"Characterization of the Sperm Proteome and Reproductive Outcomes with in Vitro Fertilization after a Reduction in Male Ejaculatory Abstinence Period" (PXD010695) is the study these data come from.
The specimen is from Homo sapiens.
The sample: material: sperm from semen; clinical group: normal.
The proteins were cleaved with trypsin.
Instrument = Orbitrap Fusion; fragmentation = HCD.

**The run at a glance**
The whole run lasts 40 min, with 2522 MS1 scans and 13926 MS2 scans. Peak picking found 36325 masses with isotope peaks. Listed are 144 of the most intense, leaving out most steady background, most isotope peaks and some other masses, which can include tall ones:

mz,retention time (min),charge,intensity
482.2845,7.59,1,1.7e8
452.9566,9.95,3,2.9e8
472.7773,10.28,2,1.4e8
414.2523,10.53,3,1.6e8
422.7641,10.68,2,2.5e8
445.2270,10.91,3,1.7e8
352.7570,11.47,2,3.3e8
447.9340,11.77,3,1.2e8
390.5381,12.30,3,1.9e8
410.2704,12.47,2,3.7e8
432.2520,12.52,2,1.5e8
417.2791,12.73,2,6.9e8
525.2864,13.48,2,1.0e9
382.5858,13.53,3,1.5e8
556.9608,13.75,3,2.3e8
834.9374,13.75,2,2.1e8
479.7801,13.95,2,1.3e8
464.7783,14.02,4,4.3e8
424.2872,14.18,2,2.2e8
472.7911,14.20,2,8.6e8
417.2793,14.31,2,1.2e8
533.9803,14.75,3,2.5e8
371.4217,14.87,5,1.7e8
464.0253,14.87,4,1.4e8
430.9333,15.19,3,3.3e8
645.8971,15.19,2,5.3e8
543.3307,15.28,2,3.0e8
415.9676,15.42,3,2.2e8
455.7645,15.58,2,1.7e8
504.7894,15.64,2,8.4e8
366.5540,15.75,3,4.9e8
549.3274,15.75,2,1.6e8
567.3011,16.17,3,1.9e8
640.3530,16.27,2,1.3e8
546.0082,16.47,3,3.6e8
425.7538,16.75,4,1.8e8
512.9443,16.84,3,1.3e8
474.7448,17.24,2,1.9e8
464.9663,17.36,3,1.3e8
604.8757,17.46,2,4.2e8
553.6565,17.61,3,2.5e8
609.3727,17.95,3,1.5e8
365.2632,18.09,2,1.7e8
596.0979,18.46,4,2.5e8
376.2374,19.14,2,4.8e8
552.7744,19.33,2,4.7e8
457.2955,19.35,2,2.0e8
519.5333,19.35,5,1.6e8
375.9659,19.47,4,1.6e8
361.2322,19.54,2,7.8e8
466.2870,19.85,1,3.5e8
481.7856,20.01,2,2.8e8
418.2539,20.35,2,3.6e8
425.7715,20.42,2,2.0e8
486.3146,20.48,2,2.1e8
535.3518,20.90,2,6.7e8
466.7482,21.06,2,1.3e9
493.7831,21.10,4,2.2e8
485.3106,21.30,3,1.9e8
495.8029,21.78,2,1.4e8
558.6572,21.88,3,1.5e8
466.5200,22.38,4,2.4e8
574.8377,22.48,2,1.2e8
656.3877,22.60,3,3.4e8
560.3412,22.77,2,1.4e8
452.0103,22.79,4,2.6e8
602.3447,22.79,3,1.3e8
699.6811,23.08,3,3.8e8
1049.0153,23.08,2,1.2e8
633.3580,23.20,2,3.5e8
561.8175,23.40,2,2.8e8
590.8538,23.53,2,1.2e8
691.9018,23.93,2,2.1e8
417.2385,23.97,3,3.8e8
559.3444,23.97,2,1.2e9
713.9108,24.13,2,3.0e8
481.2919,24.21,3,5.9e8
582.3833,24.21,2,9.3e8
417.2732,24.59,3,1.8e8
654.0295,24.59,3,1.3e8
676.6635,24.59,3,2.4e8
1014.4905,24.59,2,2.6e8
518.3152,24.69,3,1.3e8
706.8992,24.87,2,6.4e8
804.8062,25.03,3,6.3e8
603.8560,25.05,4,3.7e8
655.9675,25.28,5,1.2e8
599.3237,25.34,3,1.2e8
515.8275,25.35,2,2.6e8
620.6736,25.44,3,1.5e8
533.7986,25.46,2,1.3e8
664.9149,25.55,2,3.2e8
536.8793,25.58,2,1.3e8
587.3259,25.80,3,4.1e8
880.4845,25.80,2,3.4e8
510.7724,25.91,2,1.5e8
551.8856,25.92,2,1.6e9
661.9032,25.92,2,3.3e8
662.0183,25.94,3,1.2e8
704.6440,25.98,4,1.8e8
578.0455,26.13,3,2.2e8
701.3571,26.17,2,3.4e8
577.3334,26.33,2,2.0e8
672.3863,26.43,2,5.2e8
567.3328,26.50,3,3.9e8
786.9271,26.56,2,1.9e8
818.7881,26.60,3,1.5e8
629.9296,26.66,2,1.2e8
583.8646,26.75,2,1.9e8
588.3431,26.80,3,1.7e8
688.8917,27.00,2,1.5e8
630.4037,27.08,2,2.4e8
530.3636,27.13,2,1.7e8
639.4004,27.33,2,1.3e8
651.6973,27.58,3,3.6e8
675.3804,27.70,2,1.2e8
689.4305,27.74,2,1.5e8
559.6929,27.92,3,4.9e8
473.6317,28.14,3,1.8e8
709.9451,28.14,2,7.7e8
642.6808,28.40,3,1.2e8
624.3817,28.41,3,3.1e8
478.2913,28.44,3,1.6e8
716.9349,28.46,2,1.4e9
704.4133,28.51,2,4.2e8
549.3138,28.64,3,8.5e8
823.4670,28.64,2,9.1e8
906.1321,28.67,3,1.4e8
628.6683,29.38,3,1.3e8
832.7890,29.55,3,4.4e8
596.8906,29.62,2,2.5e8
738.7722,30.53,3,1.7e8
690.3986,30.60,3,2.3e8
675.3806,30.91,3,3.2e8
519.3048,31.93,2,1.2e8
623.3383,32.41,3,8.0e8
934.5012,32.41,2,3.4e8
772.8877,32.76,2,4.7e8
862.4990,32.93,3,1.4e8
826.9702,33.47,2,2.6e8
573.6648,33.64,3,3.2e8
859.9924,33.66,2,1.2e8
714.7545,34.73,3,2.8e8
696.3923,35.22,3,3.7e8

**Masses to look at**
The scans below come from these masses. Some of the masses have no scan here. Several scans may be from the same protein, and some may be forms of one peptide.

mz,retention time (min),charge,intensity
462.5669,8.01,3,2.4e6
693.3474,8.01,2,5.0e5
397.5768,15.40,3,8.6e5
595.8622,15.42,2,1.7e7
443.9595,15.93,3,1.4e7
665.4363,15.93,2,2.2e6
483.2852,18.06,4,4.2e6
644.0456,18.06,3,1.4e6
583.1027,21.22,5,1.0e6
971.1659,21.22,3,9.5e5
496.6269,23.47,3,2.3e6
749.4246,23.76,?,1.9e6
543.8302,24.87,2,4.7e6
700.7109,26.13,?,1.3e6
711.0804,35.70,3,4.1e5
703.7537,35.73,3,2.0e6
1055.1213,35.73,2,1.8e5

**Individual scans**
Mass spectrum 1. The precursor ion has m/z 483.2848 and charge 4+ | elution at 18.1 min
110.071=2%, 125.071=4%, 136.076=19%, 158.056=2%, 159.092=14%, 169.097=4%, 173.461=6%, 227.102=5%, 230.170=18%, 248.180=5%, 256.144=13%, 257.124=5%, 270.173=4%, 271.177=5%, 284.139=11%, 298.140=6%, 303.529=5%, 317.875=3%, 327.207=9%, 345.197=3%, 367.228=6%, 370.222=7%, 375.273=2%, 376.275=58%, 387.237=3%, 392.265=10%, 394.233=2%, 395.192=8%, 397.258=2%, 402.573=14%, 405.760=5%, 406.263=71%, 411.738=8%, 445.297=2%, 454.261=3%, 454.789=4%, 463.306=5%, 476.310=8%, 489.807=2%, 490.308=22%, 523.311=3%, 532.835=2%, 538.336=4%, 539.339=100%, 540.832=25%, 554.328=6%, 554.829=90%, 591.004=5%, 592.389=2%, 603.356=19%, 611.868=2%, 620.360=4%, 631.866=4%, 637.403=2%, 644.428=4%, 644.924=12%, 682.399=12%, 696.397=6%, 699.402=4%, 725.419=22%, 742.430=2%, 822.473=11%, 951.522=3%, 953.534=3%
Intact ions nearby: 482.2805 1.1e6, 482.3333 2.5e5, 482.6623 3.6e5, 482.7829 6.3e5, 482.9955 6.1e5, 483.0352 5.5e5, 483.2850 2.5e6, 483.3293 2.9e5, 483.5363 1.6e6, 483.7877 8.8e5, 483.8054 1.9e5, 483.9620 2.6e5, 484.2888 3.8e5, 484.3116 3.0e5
Identified fragments:
376.28 → y1 +K[+229.1629]
539.34 → y2 +Y
270.17 → y2++
725.42 → y3 +W
822.47 → y4 +P
411.74 → y4++
951.52 → y5 +E
367.23 → b1 +[+229.1629]-H
454.26 → b2 +S
406.26 → b3++ +K[+229.1629]
271.18 → b3+++
454.79 → b4++ +P
303.53 → b4+++
490.31 → b5++ +A
327.21 → b5+++
554.83 → b6++ +E
370.22 → b6+++
603.36 → b7++ +P
402.57 → b7+++
696.40 → b8++ +W
397.26 → b3-H2O++
169.10 → int PA
227.10 → int EP
256.14 → int PW-CO
284.14 → int PW
298.14 → int PAE
395.19 → int PAEP
445.30 → int SK[+229.1629]
110.07 → Imm-H
136.08 → Imm-Y
159.09 → Imm-W
230.17 → cleaved tag
First choice: [+229.1629]-HSK[+229.1629]PAEPWYK[+229.1629] (prob. 0.99)
From: Protein SPMIP3 (SPMIP3, Q5SVJ3)

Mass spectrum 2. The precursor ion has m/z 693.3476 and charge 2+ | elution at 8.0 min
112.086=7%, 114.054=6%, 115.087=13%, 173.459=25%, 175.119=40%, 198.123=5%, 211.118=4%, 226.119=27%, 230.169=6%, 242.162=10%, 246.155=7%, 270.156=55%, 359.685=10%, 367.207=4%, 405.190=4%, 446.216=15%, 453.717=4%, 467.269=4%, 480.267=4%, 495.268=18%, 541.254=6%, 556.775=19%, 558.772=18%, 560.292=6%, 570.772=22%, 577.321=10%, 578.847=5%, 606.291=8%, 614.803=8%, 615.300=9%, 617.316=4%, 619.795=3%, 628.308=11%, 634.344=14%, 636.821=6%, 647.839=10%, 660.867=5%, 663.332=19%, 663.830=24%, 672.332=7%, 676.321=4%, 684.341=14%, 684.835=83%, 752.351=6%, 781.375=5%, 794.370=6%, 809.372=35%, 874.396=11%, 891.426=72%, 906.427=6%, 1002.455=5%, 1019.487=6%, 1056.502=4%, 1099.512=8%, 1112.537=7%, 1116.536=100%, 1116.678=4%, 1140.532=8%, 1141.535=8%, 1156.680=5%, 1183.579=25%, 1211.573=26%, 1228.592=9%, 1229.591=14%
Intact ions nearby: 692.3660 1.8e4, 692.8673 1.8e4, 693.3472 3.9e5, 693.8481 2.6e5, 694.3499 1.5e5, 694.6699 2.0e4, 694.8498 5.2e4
Identified fragments:
175.12 → y1 +R
246.16 → y2 +A
480.27 → y4 +PH
577.32 → y5 +P
634.34 → y6 +G
794.37 → y7 +C[+57.0215]
891.43 → y8 +P
446.22 → y8++
1019.49 → y9 +Q
1116.54 → y10 +P
558.77 → y10++
636.82 → y11++ +R
114.05 → b1 +[+42.0106]-A
270.16 → b2 +R
367.21 → b3 +P
495.27 → b4 +Q
752.35 → b6 +PC[+57.0215]
809.37 → b7 +G
405.19 → b7++
906.43 → b8 +P
453.72 → b8++
1140.53 → b10 +PH
570.77 → b10++
1211.57 → b11 +A
606.29 → b11++
560.29 → y5-NH3
617.32 → y6-NH3
874.40 → y8-NH3
1002.46 → y9-NH3
1099.51 → y10-NH3
628.31 → y11-NH3++
242.16 → a2
467.27 → a4
781.38 → a7
1112.54 → a10
1183.58 → a11
684.34 → prec-H2O++
684.84 → prec-NH3++
198.12 → int PQ-CO
226.12 → int PQ
112.09 → Imm-R-NH3
1141.54 → b10 isotope
First choice: [+42.0106]-ARPQPC[+57.0215]GPPHAR (prob. 0.99)
From: Probable inactive peptidyl-prolyl cis-trans isomerase-like 6 (PPIL6, Q8IXY8)

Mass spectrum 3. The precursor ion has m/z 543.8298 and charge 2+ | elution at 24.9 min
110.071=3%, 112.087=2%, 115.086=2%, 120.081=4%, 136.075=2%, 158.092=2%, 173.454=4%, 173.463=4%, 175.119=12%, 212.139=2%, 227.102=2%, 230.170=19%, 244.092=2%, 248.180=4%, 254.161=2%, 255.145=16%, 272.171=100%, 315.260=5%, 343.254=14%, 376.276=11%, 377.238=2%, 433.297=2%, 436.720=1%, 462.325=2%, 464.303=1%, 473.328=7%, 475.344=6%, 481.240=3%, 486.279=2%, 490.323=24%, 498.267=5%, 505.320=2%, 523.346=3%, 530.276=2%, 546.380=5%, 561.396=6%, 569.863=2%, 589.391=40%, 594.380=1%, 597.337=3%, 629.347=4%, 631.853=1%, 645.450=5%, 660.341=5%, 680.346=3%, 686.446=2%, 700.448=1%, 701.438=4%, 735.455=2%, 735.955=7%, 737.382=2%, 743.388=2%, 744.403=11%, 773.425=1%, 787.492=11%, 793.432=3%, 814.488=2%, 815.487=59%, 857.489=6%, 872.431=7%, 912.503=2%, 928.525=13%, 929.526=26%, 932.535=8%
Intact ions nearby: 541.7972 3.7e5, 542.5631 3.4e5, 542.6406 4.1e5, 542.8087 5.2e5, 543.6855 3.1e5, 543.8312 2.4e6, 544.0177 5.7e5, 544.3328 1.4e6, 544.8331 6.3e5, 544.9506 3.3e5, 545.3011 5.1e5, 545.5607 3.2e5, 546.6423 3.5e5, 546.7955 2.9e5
Identified fragments:
175.12 → y1 +R
272.17 → y2 +P
498.27 → y4 +PE
597.34 → y5 +V
744.40 → y6 +F
343.25 → b1 +[+229.1629]-L
490.32 → b2 +F
589.39 → b3 +V
686.45 → b4 +P
815.49 → b5 +E
158.09 → y1-NH3
254.16 → y2-H2O
255.15 → y2-NH3
481.24 → y4-NH3
315.26 → a1
462.33 → a2
561.40 → a3
787.49 → a5
227.10 → int PE
112.09 → Imm-R-NH3
120.08 → Imm-F
230.17 → cleaved tag
First choice: [+229.1629]-LFVPEPR (prob. 0.99)
From: Ral GTPase-activating protein subunit beta (RALGAPB, Q86X10)

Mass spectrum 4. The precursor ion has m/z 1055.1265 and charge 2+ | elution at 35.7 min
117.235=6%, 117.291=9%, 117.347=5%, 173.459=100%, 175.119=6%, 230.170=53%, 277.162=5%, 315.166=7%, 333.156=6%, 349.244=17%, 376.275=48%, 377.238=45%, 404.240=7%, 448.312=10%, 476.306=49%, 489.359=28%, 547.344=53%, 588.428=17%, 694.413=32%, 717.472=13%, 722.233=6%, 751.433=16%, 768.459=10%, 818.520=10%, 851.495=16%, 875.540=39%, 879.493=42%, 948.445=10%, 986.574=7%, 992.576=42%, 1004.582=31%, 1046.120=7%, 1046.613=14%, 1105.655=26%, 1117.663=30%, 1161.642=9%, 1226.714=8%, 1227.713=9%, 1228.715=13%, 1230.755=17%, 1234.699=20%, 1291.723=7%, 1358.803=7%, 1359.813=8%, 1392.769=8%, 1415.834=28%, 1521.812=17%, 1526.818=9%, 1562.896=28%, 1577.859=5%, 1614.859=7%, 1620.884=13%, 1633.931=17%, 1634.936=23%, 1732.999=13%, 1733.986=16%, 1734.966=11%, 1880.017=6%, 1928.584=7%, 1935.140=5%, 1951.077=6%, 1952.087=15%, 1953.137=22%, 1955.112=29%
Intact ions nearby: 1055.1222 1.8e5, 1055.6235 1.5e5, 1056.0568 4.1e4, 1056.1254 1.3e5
Identified fragments:
376.28 → y1 +K[+229.1629]
489.36 → y2 +L
588.43 → y3 +V
717.47 → y4 +E
818.52 → y5 +T
875.54 → y6 +G
1004.58 → y7 +E
1117.66 → y8 +I
1230.76 → y9 +L
1358.80 → y10 +Q
1415.83 → y11 +G
1562.90 → y12 +F
1633.93 → y13 +A
1733.00 → y14 +V
377.24 → b1 +[+229.1629]-F
476.31 → b2 +V
547.34 → b3 +A
694.41 → b4 +F
751.43 → b5 +G
879.49 → b6 +Q
992.58 → b7 +L
1105.66 → b8 +I
1234.70 → b9 +E
1291.72 → b10 +G
1392.77 → b11 +T
1521.81 → b12 +E
1620.88 → b13 +V
986.57 → y7-H2O
349.24 → a1
448.31 → a2
851.50 → a6
1046.12 → prec-H2O++
1046.61 → prec-NH3++
333.16 → int FGQ
230.17 → cleaved tag
1359.81 → y10 isotope
1634.94 → y13 isotope
First choice: [+229.1629]-FVAFGQLIEGTEVLK[+229.1629] (prob. 0.99)
From: Probable inactive peptidyl-prolyl cis-trans isomerase-like 6 (PPIL6, Q8IXY8)

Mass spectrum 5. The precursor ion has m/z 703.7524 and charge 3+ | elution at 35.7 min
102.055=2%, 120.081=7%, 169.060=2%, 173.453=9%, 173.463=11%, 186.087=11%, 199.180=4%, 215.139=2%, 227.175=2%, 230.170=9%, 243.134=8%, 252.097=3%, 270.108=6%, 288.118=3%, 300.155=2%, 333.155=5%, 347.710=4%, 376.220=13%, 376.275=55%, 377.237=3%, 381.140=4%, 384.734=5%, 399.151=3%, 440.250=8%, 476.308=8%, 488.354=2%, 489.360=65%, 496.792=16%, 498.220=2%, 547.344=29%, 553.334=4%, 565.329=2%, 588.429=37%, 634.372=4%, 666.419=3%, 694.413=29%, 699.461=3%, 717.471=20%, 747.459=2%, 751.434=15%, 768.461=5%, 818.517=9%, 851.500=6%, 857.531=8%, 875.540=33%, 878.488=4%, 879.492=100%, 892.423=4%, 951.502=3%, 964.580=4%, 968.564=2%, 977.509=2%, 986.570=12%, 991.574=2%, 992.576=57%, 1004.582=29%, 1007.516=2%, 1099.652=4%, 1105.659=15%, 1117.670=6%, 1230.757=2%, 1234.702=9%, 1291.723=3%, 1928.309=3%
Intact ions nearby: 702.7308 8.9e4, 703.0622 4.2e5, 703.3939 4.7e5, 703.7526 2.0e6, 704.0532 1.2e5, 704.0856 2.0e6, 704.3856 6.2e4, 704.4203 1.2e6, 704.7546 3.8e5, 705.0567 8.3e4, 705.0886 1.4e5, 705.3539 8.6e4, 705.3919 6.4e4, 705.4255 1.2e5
The same neutral mass as scan 4, in a different charge state and at about the same time. The peaks in common include scan 4's y2, y3, y4, y5, y6, y7, y8 and y9.
Identified fragments:
376.28 → y1 +K[+229.1629]
489.36 → y2 +L
588.43 → y3 +V
717.47 → y4 +E
818.52 → y5 +T
875.54 → y6 +G
1004.58 → y7 +E
1117.67 → y8 +I
1230.76 → y9 +L
377.24 → b1 +[+229.1629]-F
476.31 → b2 +V
547.34 → b3 +A
694.41 → b4 +F
751.43 → b5 +G
879.49 → b6 +Q
992.58 → b7 +L
1105.66 → b8 +I
1234.70 → b9 +E
1291.72 → b10 +G
699.46 → y4-H2O
857.53 → y6-H2O
986.57 → y7-H2O
1099.65 → y8-H2O
666.42 → a4
851.50 → a6
964.58 → a7
186.09 → int GQ
199.18 → int LI-CO
215.14 → int IE-CO
227.18 → int LI
243.13 → int IE
270.11 → int EGT-H2O
288.12 → int EGT
300.16 → int IEG
333.16 → int FGQ
102.06 → Imm-E
120.08 → Imm-F
230.17 → cleaved tag
First choice: [+229.1629]-FVAFGQLIEGTEVLK[+229.1629] (prob. 0.99)
From: Probable inactive peptidyl-prolyl cis-trans isomerase-like 6 (PPIL6, Q8IXY8)

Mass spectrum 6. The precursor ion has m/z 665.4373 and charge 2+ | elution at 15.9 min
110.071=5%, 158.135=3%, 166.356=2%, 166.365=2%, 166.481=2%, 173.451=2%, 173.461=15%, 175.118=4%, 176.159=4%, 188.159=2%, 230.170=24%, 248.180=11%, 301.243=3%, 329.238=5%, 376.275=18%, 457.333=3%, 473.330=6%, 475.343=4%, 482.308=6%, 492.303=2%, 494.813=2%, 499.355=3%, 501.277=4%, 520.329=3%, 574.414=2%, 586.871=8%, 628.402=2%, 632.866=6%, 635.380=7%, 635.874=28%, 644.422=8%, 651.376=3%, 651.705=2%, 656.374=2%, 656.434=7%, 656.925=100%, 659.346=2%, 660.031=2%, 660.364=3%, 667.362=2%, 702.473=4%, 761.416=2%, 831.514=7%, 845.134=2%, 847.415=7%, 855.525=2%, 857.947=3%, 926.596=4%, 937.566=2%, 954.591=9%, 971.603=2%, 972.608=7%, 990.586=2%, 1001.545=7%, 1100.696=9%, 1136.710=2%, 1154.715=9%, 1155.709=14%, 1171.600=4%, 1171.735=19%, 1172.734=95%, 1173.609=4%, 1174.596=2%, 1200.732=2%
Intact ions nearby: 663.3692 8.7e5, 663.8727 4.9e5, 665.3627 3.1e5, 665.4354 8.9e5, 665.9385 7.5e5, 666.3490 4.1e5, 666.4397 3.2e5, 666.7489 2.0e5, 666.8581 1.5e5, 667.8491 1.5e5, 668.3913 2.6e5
Identified fragments:
376.28 → y1 +K[+229.1629]
475.34 → y2 +V
574.41 → y3 +V
702.47 → y4 +Q
831.51 → y5 +E
499.36 → b2 +[+229.1629]-LR
628.40 → b3 +E
855.53 → b5 +QV
954.59 → b6 +V
457.33 → y2-H2O
937.57 → b6-NH3
926.60 → a6
656.43 → prec-H2O++
656.93 → prec-NH3++
230.17 → cleaved tag
First choice: [+229.1629]-LREQVVK[+229.1629] (prob. 0.99)
From: Aldo-keto reductase family 1 member B1 (AKR1B1, P15121)

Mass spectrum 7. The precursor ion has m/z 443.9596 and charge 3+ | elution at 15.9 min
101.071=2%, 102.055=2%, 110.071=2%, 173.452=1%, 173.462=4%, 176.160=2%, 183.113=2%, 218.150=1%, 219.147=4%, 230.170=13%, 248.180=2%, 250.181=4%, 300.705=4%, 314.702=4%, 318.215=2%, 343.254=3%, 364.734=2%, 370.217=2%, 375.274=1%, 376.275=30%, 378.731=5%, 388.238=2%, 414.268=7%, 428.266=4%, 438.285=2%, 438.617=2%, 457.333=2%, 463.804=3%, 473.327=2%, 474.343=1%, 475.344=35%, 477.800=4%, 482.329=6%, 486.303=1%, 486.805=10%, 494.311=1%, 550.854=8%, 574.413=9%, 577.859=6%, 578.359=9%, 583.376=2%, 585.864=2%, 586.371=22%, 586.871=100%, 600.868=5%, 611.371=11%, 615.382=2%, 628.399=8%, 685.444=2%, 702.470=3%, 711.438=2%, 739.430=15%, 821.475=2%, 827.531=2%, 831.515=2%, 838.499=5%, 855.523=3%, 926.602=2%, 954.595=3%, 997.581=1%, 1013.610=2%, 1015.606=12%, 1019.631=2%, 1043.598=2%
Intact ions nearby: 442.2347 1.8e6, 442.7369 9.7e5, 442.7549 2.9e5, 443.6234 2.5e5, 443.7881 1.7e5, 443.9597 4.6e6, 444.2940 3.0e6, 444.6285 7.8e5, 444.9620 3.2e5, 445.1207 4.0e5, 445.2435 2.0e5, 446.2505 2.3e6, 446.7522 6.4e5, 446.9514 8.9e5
The same neutral mass as scan 6, at another charge and at about the same time. The peaks in common include that scan's b3, b5, b6, y1, y2, y3, y4 and y5.
Identified fragments:
376.28 → y1 +K[+229.1629]
475.34 → y2 +V
574.41 → y3 +V
702.47 → y4 +Q
831.52 → y5 +E
494.31 → y6++ +R
343.25 → b1 +[+229.1629]-L
250.18 → b2++ +R
628.40 → b3 +E
314.70 → b3++
378.73 → b4++ +Q
855.52 → b5 +V
428.27 → b5++
954.60 → b6 +V
477.80 → b6++
457.33 → y2-H2O
685.44 → y4-NH3
482.33 → b2-NH3
611.37 → b3-NH3
739.43 → b4-NH3
370.22 → b4-NH3++
838.50 → b5-NH3
827.53 → a5
926.60 → a6
438.29 → prec-NH3+++
101.07 → Imm-Q
102.06 → Imm-E
230.17 → cleaved tag
438.62 → prec-NH3+++ isotope
First choice: [+229.1629]-LREQVVK[+229.1629] (prob. 0.99)
From: Aldo-keto reductase family 1 member B1 (AKR1B1, P15121)

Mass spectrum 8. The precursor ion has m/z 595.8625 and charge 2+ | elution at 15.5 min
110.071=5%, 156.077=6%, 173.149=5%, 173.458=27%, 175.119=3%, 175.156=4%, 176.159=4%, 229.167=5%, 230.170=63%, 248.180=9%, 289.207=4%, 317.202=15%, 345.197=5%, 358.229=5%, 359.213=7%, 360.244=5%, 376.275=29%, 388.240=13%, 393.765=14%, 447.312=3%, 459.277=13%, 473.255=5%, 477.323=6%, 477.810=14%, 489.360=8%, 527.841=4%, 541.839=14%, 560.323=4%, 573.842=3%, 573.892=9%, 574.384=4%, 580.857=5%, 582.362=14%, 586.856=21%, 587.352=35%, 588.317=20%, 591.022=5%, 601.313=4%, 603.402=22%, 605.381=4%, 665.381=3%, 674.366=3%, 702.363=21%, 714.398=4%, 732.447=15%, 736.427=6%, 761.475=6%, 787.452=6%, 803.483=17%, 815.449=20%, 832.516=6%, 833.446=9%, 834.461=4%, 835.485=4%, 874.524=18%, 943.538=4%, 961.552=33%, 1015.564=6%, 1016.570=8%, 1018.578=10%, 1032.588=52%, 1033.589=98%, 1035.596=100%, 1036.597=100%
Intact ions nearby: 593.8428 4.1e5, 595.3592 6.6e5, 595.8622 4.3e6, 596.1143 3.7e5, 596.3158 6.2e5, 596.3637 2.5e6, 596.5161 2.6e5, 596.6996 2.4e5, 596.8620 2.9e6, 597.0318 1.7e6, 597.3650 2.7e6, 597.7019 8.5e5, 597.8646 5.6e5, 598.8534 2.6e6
Identified fragments:
376.28 → y1 +K[+229.1629]
489.36 → y2 +L
603.40 → y3 +N
732.45 → y4 +E
803.48 → y5 +A
874.52 → y6 +A
317.20 → b1 +[+229.1629]-S
388.24 → b2 +A
459.28 → b3 +A
588.32 → b4 +E
702.36 → b5 +N
815.45 → b6 +L
289.21 → a1
360.24 → a2
560.32 → a4
674.37 → a5
787.45 → a6
586.86 → prec-H2O++
587.35 → prec-NH3++
230.17 → cleaved tag
First choice: [+229.1629]-SAAENLK[+229.1629] (prob. 0.99)
From: Probable inactive peptidyl-prolyl cis-trans isomerase-like 6 (PPIL6, Q8IXY8)

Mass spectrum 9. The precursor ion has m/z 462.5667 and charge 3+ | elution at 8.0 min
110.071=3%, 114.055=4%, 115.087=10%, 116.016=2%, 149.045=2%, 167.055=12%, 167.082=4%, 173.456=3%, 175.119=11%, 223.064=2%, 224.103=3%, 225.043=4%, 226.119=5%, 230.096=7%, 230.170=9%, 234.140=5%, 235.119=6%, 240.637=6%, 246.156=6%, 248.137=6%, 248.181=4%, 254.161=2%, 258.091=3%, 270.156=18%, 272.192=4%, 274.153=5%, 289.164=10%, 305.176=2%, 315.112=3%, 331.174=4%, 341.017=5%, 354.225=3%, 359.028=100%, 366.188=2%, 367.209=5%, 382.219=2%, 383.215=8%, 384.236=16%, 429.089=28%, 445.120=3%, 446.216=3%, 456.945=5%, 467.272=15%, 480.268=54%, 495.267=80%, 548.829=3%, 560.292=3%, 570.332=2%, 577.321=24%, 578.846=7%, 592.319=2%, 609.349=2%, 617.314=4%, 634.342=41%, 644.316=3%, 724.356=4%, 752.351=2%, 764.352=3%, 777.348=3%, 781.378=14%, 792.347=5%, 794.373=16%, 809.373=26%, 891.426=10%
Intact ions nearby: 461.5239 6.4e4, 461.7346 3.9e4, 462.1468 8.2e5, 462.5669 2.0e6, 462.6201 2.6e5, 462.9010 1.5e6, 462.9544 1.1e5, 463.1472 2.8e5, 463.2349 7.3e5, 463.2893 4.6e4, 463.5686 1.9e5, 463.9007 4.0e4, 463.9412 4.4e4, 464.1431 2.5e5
Same neutral mass as scan 2, in a different charge state and at about the same time. Recurring here: scan 2's y1, y2, y4, y5, y6, y7, y8 and y8++.
Identified fragments:
175.12 → y1 +R
246.16 → y2 +A
383.22 → y3 +H
480.27 → y4 +P
240.64 → y4++
577.32 → y5 +P
289.16 → y5++
634.34 → y6 +G
794.37 → y7 +C[+57.0215]
891.43 → y8 +P
446.22 → y8++
114.06 → b1 +[+42.0106]-A
270.16 → b2 +R
367.21 → b3 +P
495.27 → b4 +Q
248.14 → b4++
592.32 → b5 +P
752.35 → b6 +C[+57.0215]
809.37 → b7 +G
366.19 → y3-NH3
560.29 → y5-NH3
617.31 → y6-NH3
777.35 → y7-NH3
792.35 → b7-NH3
467.27 → a4
724.36 → a6
781.38 → a7
226.12 → int PQ
230.10 → int PC[+57.0215]-CO
235.12 → int PH
254.16 → int RP
258.09 → int PC[+57.0215]
315.11 → int PC[+57.0215]G
382.22 → int RPQ
110.07 → Imm-H
First choice: [+42.0106]-ARPQPC[+57.0215]GPPHAR (prob. 0.99)
From: Probable inactive peptidyl-prolyl cis-trans isomerase-like 6 (PPIL6, Q8IXY8)

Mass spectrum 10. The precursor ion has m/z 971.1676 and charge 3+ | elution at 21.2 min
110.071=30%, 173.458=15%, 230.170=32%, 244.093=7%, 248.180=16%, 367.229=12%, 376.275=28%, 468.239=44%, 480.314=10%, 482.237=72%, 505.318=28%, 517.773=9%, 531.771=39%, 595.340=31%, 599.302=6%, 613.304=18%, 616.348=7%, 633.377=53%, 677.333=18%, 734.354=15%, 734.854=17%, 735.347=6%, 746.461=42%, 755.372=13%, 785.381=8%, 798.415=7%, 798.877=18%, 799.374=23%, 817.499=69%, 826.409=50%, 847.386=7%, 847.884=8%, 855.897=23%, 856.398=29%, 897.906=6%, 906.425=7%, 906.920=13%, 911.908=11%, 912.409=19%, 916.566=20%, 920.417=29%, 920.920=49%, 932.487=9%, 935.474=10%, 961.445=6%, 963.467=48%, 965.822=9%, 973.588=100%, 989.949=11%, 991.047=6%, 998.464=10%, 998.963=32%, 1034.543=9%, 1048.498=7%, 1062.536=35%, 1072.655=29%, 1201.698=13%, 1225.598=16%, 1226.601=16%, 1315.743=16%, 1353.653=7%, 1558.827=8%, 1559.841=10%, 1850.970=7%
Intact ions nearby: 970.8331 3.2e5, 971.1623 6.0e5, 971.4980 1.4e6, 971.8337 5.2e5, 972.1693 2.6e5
Identified fragments:
376.28 → y1 +K[+229.1629]
505.32 → y2 +E
633.38 → y3 +Q
746.46 → y4 +I
817.50 → y5 +A
916.57 → y6 +V
973.59 → y7 +G
1072.66 → y8 +V
1201.70 → y9 +E
1315.74 → y10 +N
1558.83 → y12 +NE
367.23 → b1 +[+229.1629]-H
480.31 → b2 +I
595.34 → b3 +D
755.37 → b4 +C[+57.0215]
826.41 → b5 +A
963.47 → b6 +H
482.24 → b6++
1062.54 → b7 +V
531.77 → b7++
1225.60 → b8 +Y
613.30 → b8++
1353.65 → b9 +Q
677.33 → b9++
734.35 → b10++ +N
798.88 → b11++ +E
855.90 → b12++ +N
920.42 → b13++ +E
998.46 → b15++ +VG
616.35 → y3-NH3
1034.54 → y16-H2O++
847.39 → b12-NH3++
911.91 → b13-NH3++
961.45 → b14-NH3++
989.95 → b15-NH3++
798.42 → a5
935.47 → a6
244.09 → int NE
110.07 → Imm-H
230.17 → cleaved tag
734.85 → b10++ isotope
799.37 → b11++ isotope
847.88 → b12-NH3++ isotope
856.40 → b12++ isotope
912.41 → b13-NH3++ isotope
920.92 → b13++ isotope
1226.60 → b8 isotope
1559.84 → y12 isotope
First choice: [+229.1629]-HIDC[+57.0215]AHVYQNENEVGVAIQEK[+229.1629] (prob. 0.99)
From: Aldo-keto reductase family 1 member B1 (AKR1B1, P15121)

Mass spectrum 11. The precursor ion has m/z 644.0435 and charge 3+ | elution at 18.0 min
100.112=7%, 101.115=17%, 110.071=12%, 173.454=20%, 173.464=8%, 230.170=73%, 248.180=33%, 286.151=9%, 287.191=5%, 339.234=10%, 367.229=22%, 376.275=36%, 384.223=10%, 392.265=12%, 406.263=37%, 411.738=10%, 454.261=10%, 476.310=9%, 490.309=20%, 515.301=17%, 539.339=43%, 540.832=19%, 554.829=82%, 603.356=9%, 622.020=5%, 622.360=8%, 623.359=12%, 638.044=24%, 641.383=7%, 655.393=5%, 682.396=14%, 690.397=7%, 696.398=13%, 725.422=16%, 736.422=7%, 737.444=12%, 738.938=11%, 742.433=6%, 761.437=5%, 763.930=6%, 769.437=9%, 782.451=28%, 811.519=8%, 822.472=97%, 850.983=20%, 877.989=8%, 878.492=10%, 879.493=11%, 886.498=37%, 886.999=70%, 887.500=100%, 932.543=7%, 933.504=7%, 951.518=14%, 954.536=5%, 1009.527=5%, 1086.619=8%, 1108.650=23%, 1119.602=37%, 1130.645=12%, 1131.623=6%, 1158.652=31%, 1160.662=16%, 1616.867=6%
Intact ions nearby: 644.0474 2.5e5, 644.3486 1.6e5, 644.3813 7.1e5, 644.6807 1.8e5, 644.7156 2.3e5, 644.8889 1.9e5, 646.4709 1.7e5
Same neutral mass as scan 1, in a different charge state and at about the same time. Shared peaks include that scan's b7++, b8++, y1, y2, y3, y4, y4++ and y5.
Identified fragments:
376.28 → y1 +K[+229.1629]
539.34 → y2 +Y
725.42 → y3 +W
822.47 → y4 +P
411.74 → y4++
951.52 → y5 +E
1119.60 → y7 +PA
738.94 → y8++ +K[+229.1629]
782.45 → y9++ +S
367.23 → b1 +[+229.1629]-H
454.26 → b2 +S
811.52 → b3 +K[+229.1629]
406.26 → b3++
490.31 → b5++ +PA
1108.65 → b6 +E
554.83 → b6++
603.36 → b7++ +P
696.40 → b8++ +W
933.50 → y5-H2O
339.23 → a1
638.04 → prec-H2O+++
110.07 → Imm-H
230.17 → cleaved tag
First choice: [+229.1629]-HSK[+229.1629]PAEPWYK[+229.1629] (prob. 0.99)
From: Protein SPMIP3 (SPMIP3, Q5SVJ3)

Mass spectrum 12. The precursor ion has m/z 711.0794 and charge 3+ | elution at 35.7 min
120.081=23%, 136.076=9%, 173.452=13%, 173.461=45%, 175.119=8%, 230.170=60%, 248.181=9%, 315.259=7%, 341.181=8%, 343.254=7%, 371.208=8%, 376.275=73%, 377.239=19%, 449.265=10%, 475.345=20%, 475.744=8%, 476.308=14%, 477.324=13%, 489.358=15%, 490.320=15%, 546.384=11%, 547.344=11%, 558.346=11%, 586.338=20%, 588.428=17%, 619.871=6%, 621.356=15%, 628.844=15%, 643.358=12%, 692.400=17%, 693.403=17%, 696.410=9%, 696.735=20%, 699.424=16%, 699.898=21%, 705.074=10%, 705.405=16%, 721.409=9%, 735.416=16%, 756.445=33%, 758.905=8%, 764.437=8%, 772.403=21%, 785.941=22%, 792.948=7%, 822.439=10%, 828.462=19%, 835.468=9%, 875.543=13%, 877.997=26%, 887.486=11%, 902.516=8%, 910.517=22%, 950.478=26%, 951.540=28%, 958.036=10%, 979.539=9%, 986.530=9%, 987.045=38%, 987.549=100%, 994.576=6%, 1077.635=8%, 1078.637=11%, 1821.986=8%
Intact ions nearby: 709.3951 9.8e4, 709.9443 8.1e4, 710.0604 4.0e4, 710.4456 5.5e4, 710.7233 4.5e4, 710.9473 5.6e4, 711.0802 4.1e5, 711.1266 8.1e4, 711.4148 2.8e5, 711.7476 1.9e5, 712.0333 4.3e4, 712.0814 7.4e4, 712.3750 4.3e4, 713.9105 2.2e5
Relative to scan 4, the neutral mass is about 21.98 Da heavier. The peaks in common include scan 4's b1, b2, b3, y1, y2, y3 and y6.
Identified fragments:
376.28 → y1 +K[+229.1629]
489.36 → y2 +L
588.43 → y3 +V
875.54 → y6 +GTE
792.95 → y12++
828.46 → y13++ +A
878.00 → y14++ +V
377.24 → b1 +[+229.1629]-F
476.31 → b2 +V
547.34 → b3 +A
705.07 → prec-H2O+++
705.41 → prec-NH3+++
120.08 → Imm-F
230.17 → cleaved tag
First choice: [+229.1629]-FVAFGQLIEGTEVLK[+229.1629] plus a sodium ion in place of a proton (+21.982 Da), site not determined (prob. 0.90)
From: Probable inactive peptidyl-prolyl cis-trans isomerase-like 6 (PPIL6, Q8IXY8)

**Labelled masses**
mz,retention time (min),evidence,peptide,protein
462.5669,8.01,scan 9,[+42.0106]-ARPQPC[+57.0215]GPPHAR,PPIL6
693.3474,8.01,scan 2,[+42.0106]-ARPQPC[+57.0215]GPPHAR,PPIL6
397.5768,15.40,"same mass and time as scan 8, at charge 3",[+229.1629]-SAAENLK[+229.1629],PPIL6
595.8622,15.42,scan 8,[+229.1629]-SAAENLK[+229.1629],PPIL6
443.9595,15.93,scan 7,[+229.1629]-LREQVVK[+229.1629],AKR1B1
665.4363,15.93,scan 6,[+229.1629]-LREQVVK[+229.1629],AKR1B1
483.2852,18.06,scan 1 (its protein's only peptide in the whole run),[+229.1629]-HSK[+229.1629]PAEPWYK[+229.1629],SPMIP3 (rests on one peptide)
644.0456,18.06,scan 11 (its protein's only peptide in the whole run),[+229.1629]-HSK[+229.1629]PAEPWYK[+229.1629],SPMIP3 (rests on one peptide)
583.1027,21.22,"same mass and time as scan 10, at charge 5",[+229.1629]-HIDC[+57.0215]AHVYQNENEVGVAIQEK[+229.1629],AKR1B1
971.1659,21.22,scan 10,[+229.1629]-HIDC[+57.0215]AHVYQNENEVGVAIQEK[+229.1629],AKR1B1
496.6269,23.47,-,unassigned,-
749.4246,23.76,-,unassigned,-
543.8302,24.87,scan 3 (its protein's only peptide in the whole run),[+229.1629]-LFVPEPR,RALGAPB (rests on one peptide)
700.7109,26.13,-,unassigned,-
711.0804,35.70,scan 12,[+229.1629]-FVAFGQLIEGTEVLK[+229.1629] with a sodium ion in place of a proton (+21.982 Da) (unlocalised),PPIL6
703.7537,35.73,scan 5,[+229.1629]-FVAFGQLIEGTEVLK[+229.1629],PPIL6
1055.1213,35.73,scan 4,[+229.1629]-FVAFGQLIEGTEVLK[+229.1629],PPIL6

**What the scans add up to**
- Scans 2, 4, 5, 8, 9 and 12: 3 peptides of Probable inactive peptidyl-prolyl cis-trans isomerase-like 6 (PPIL6, Q8IXY8). These scans cover residues 2-13, 42-48 and 271-285 of its 311 residues.
- Scans 6, 7 and 10: 2 peptides of Aldo-keto reductase family 1 member B1 (AKR1B1, P15121). These scans cover residues 42-69 of its 316 residues.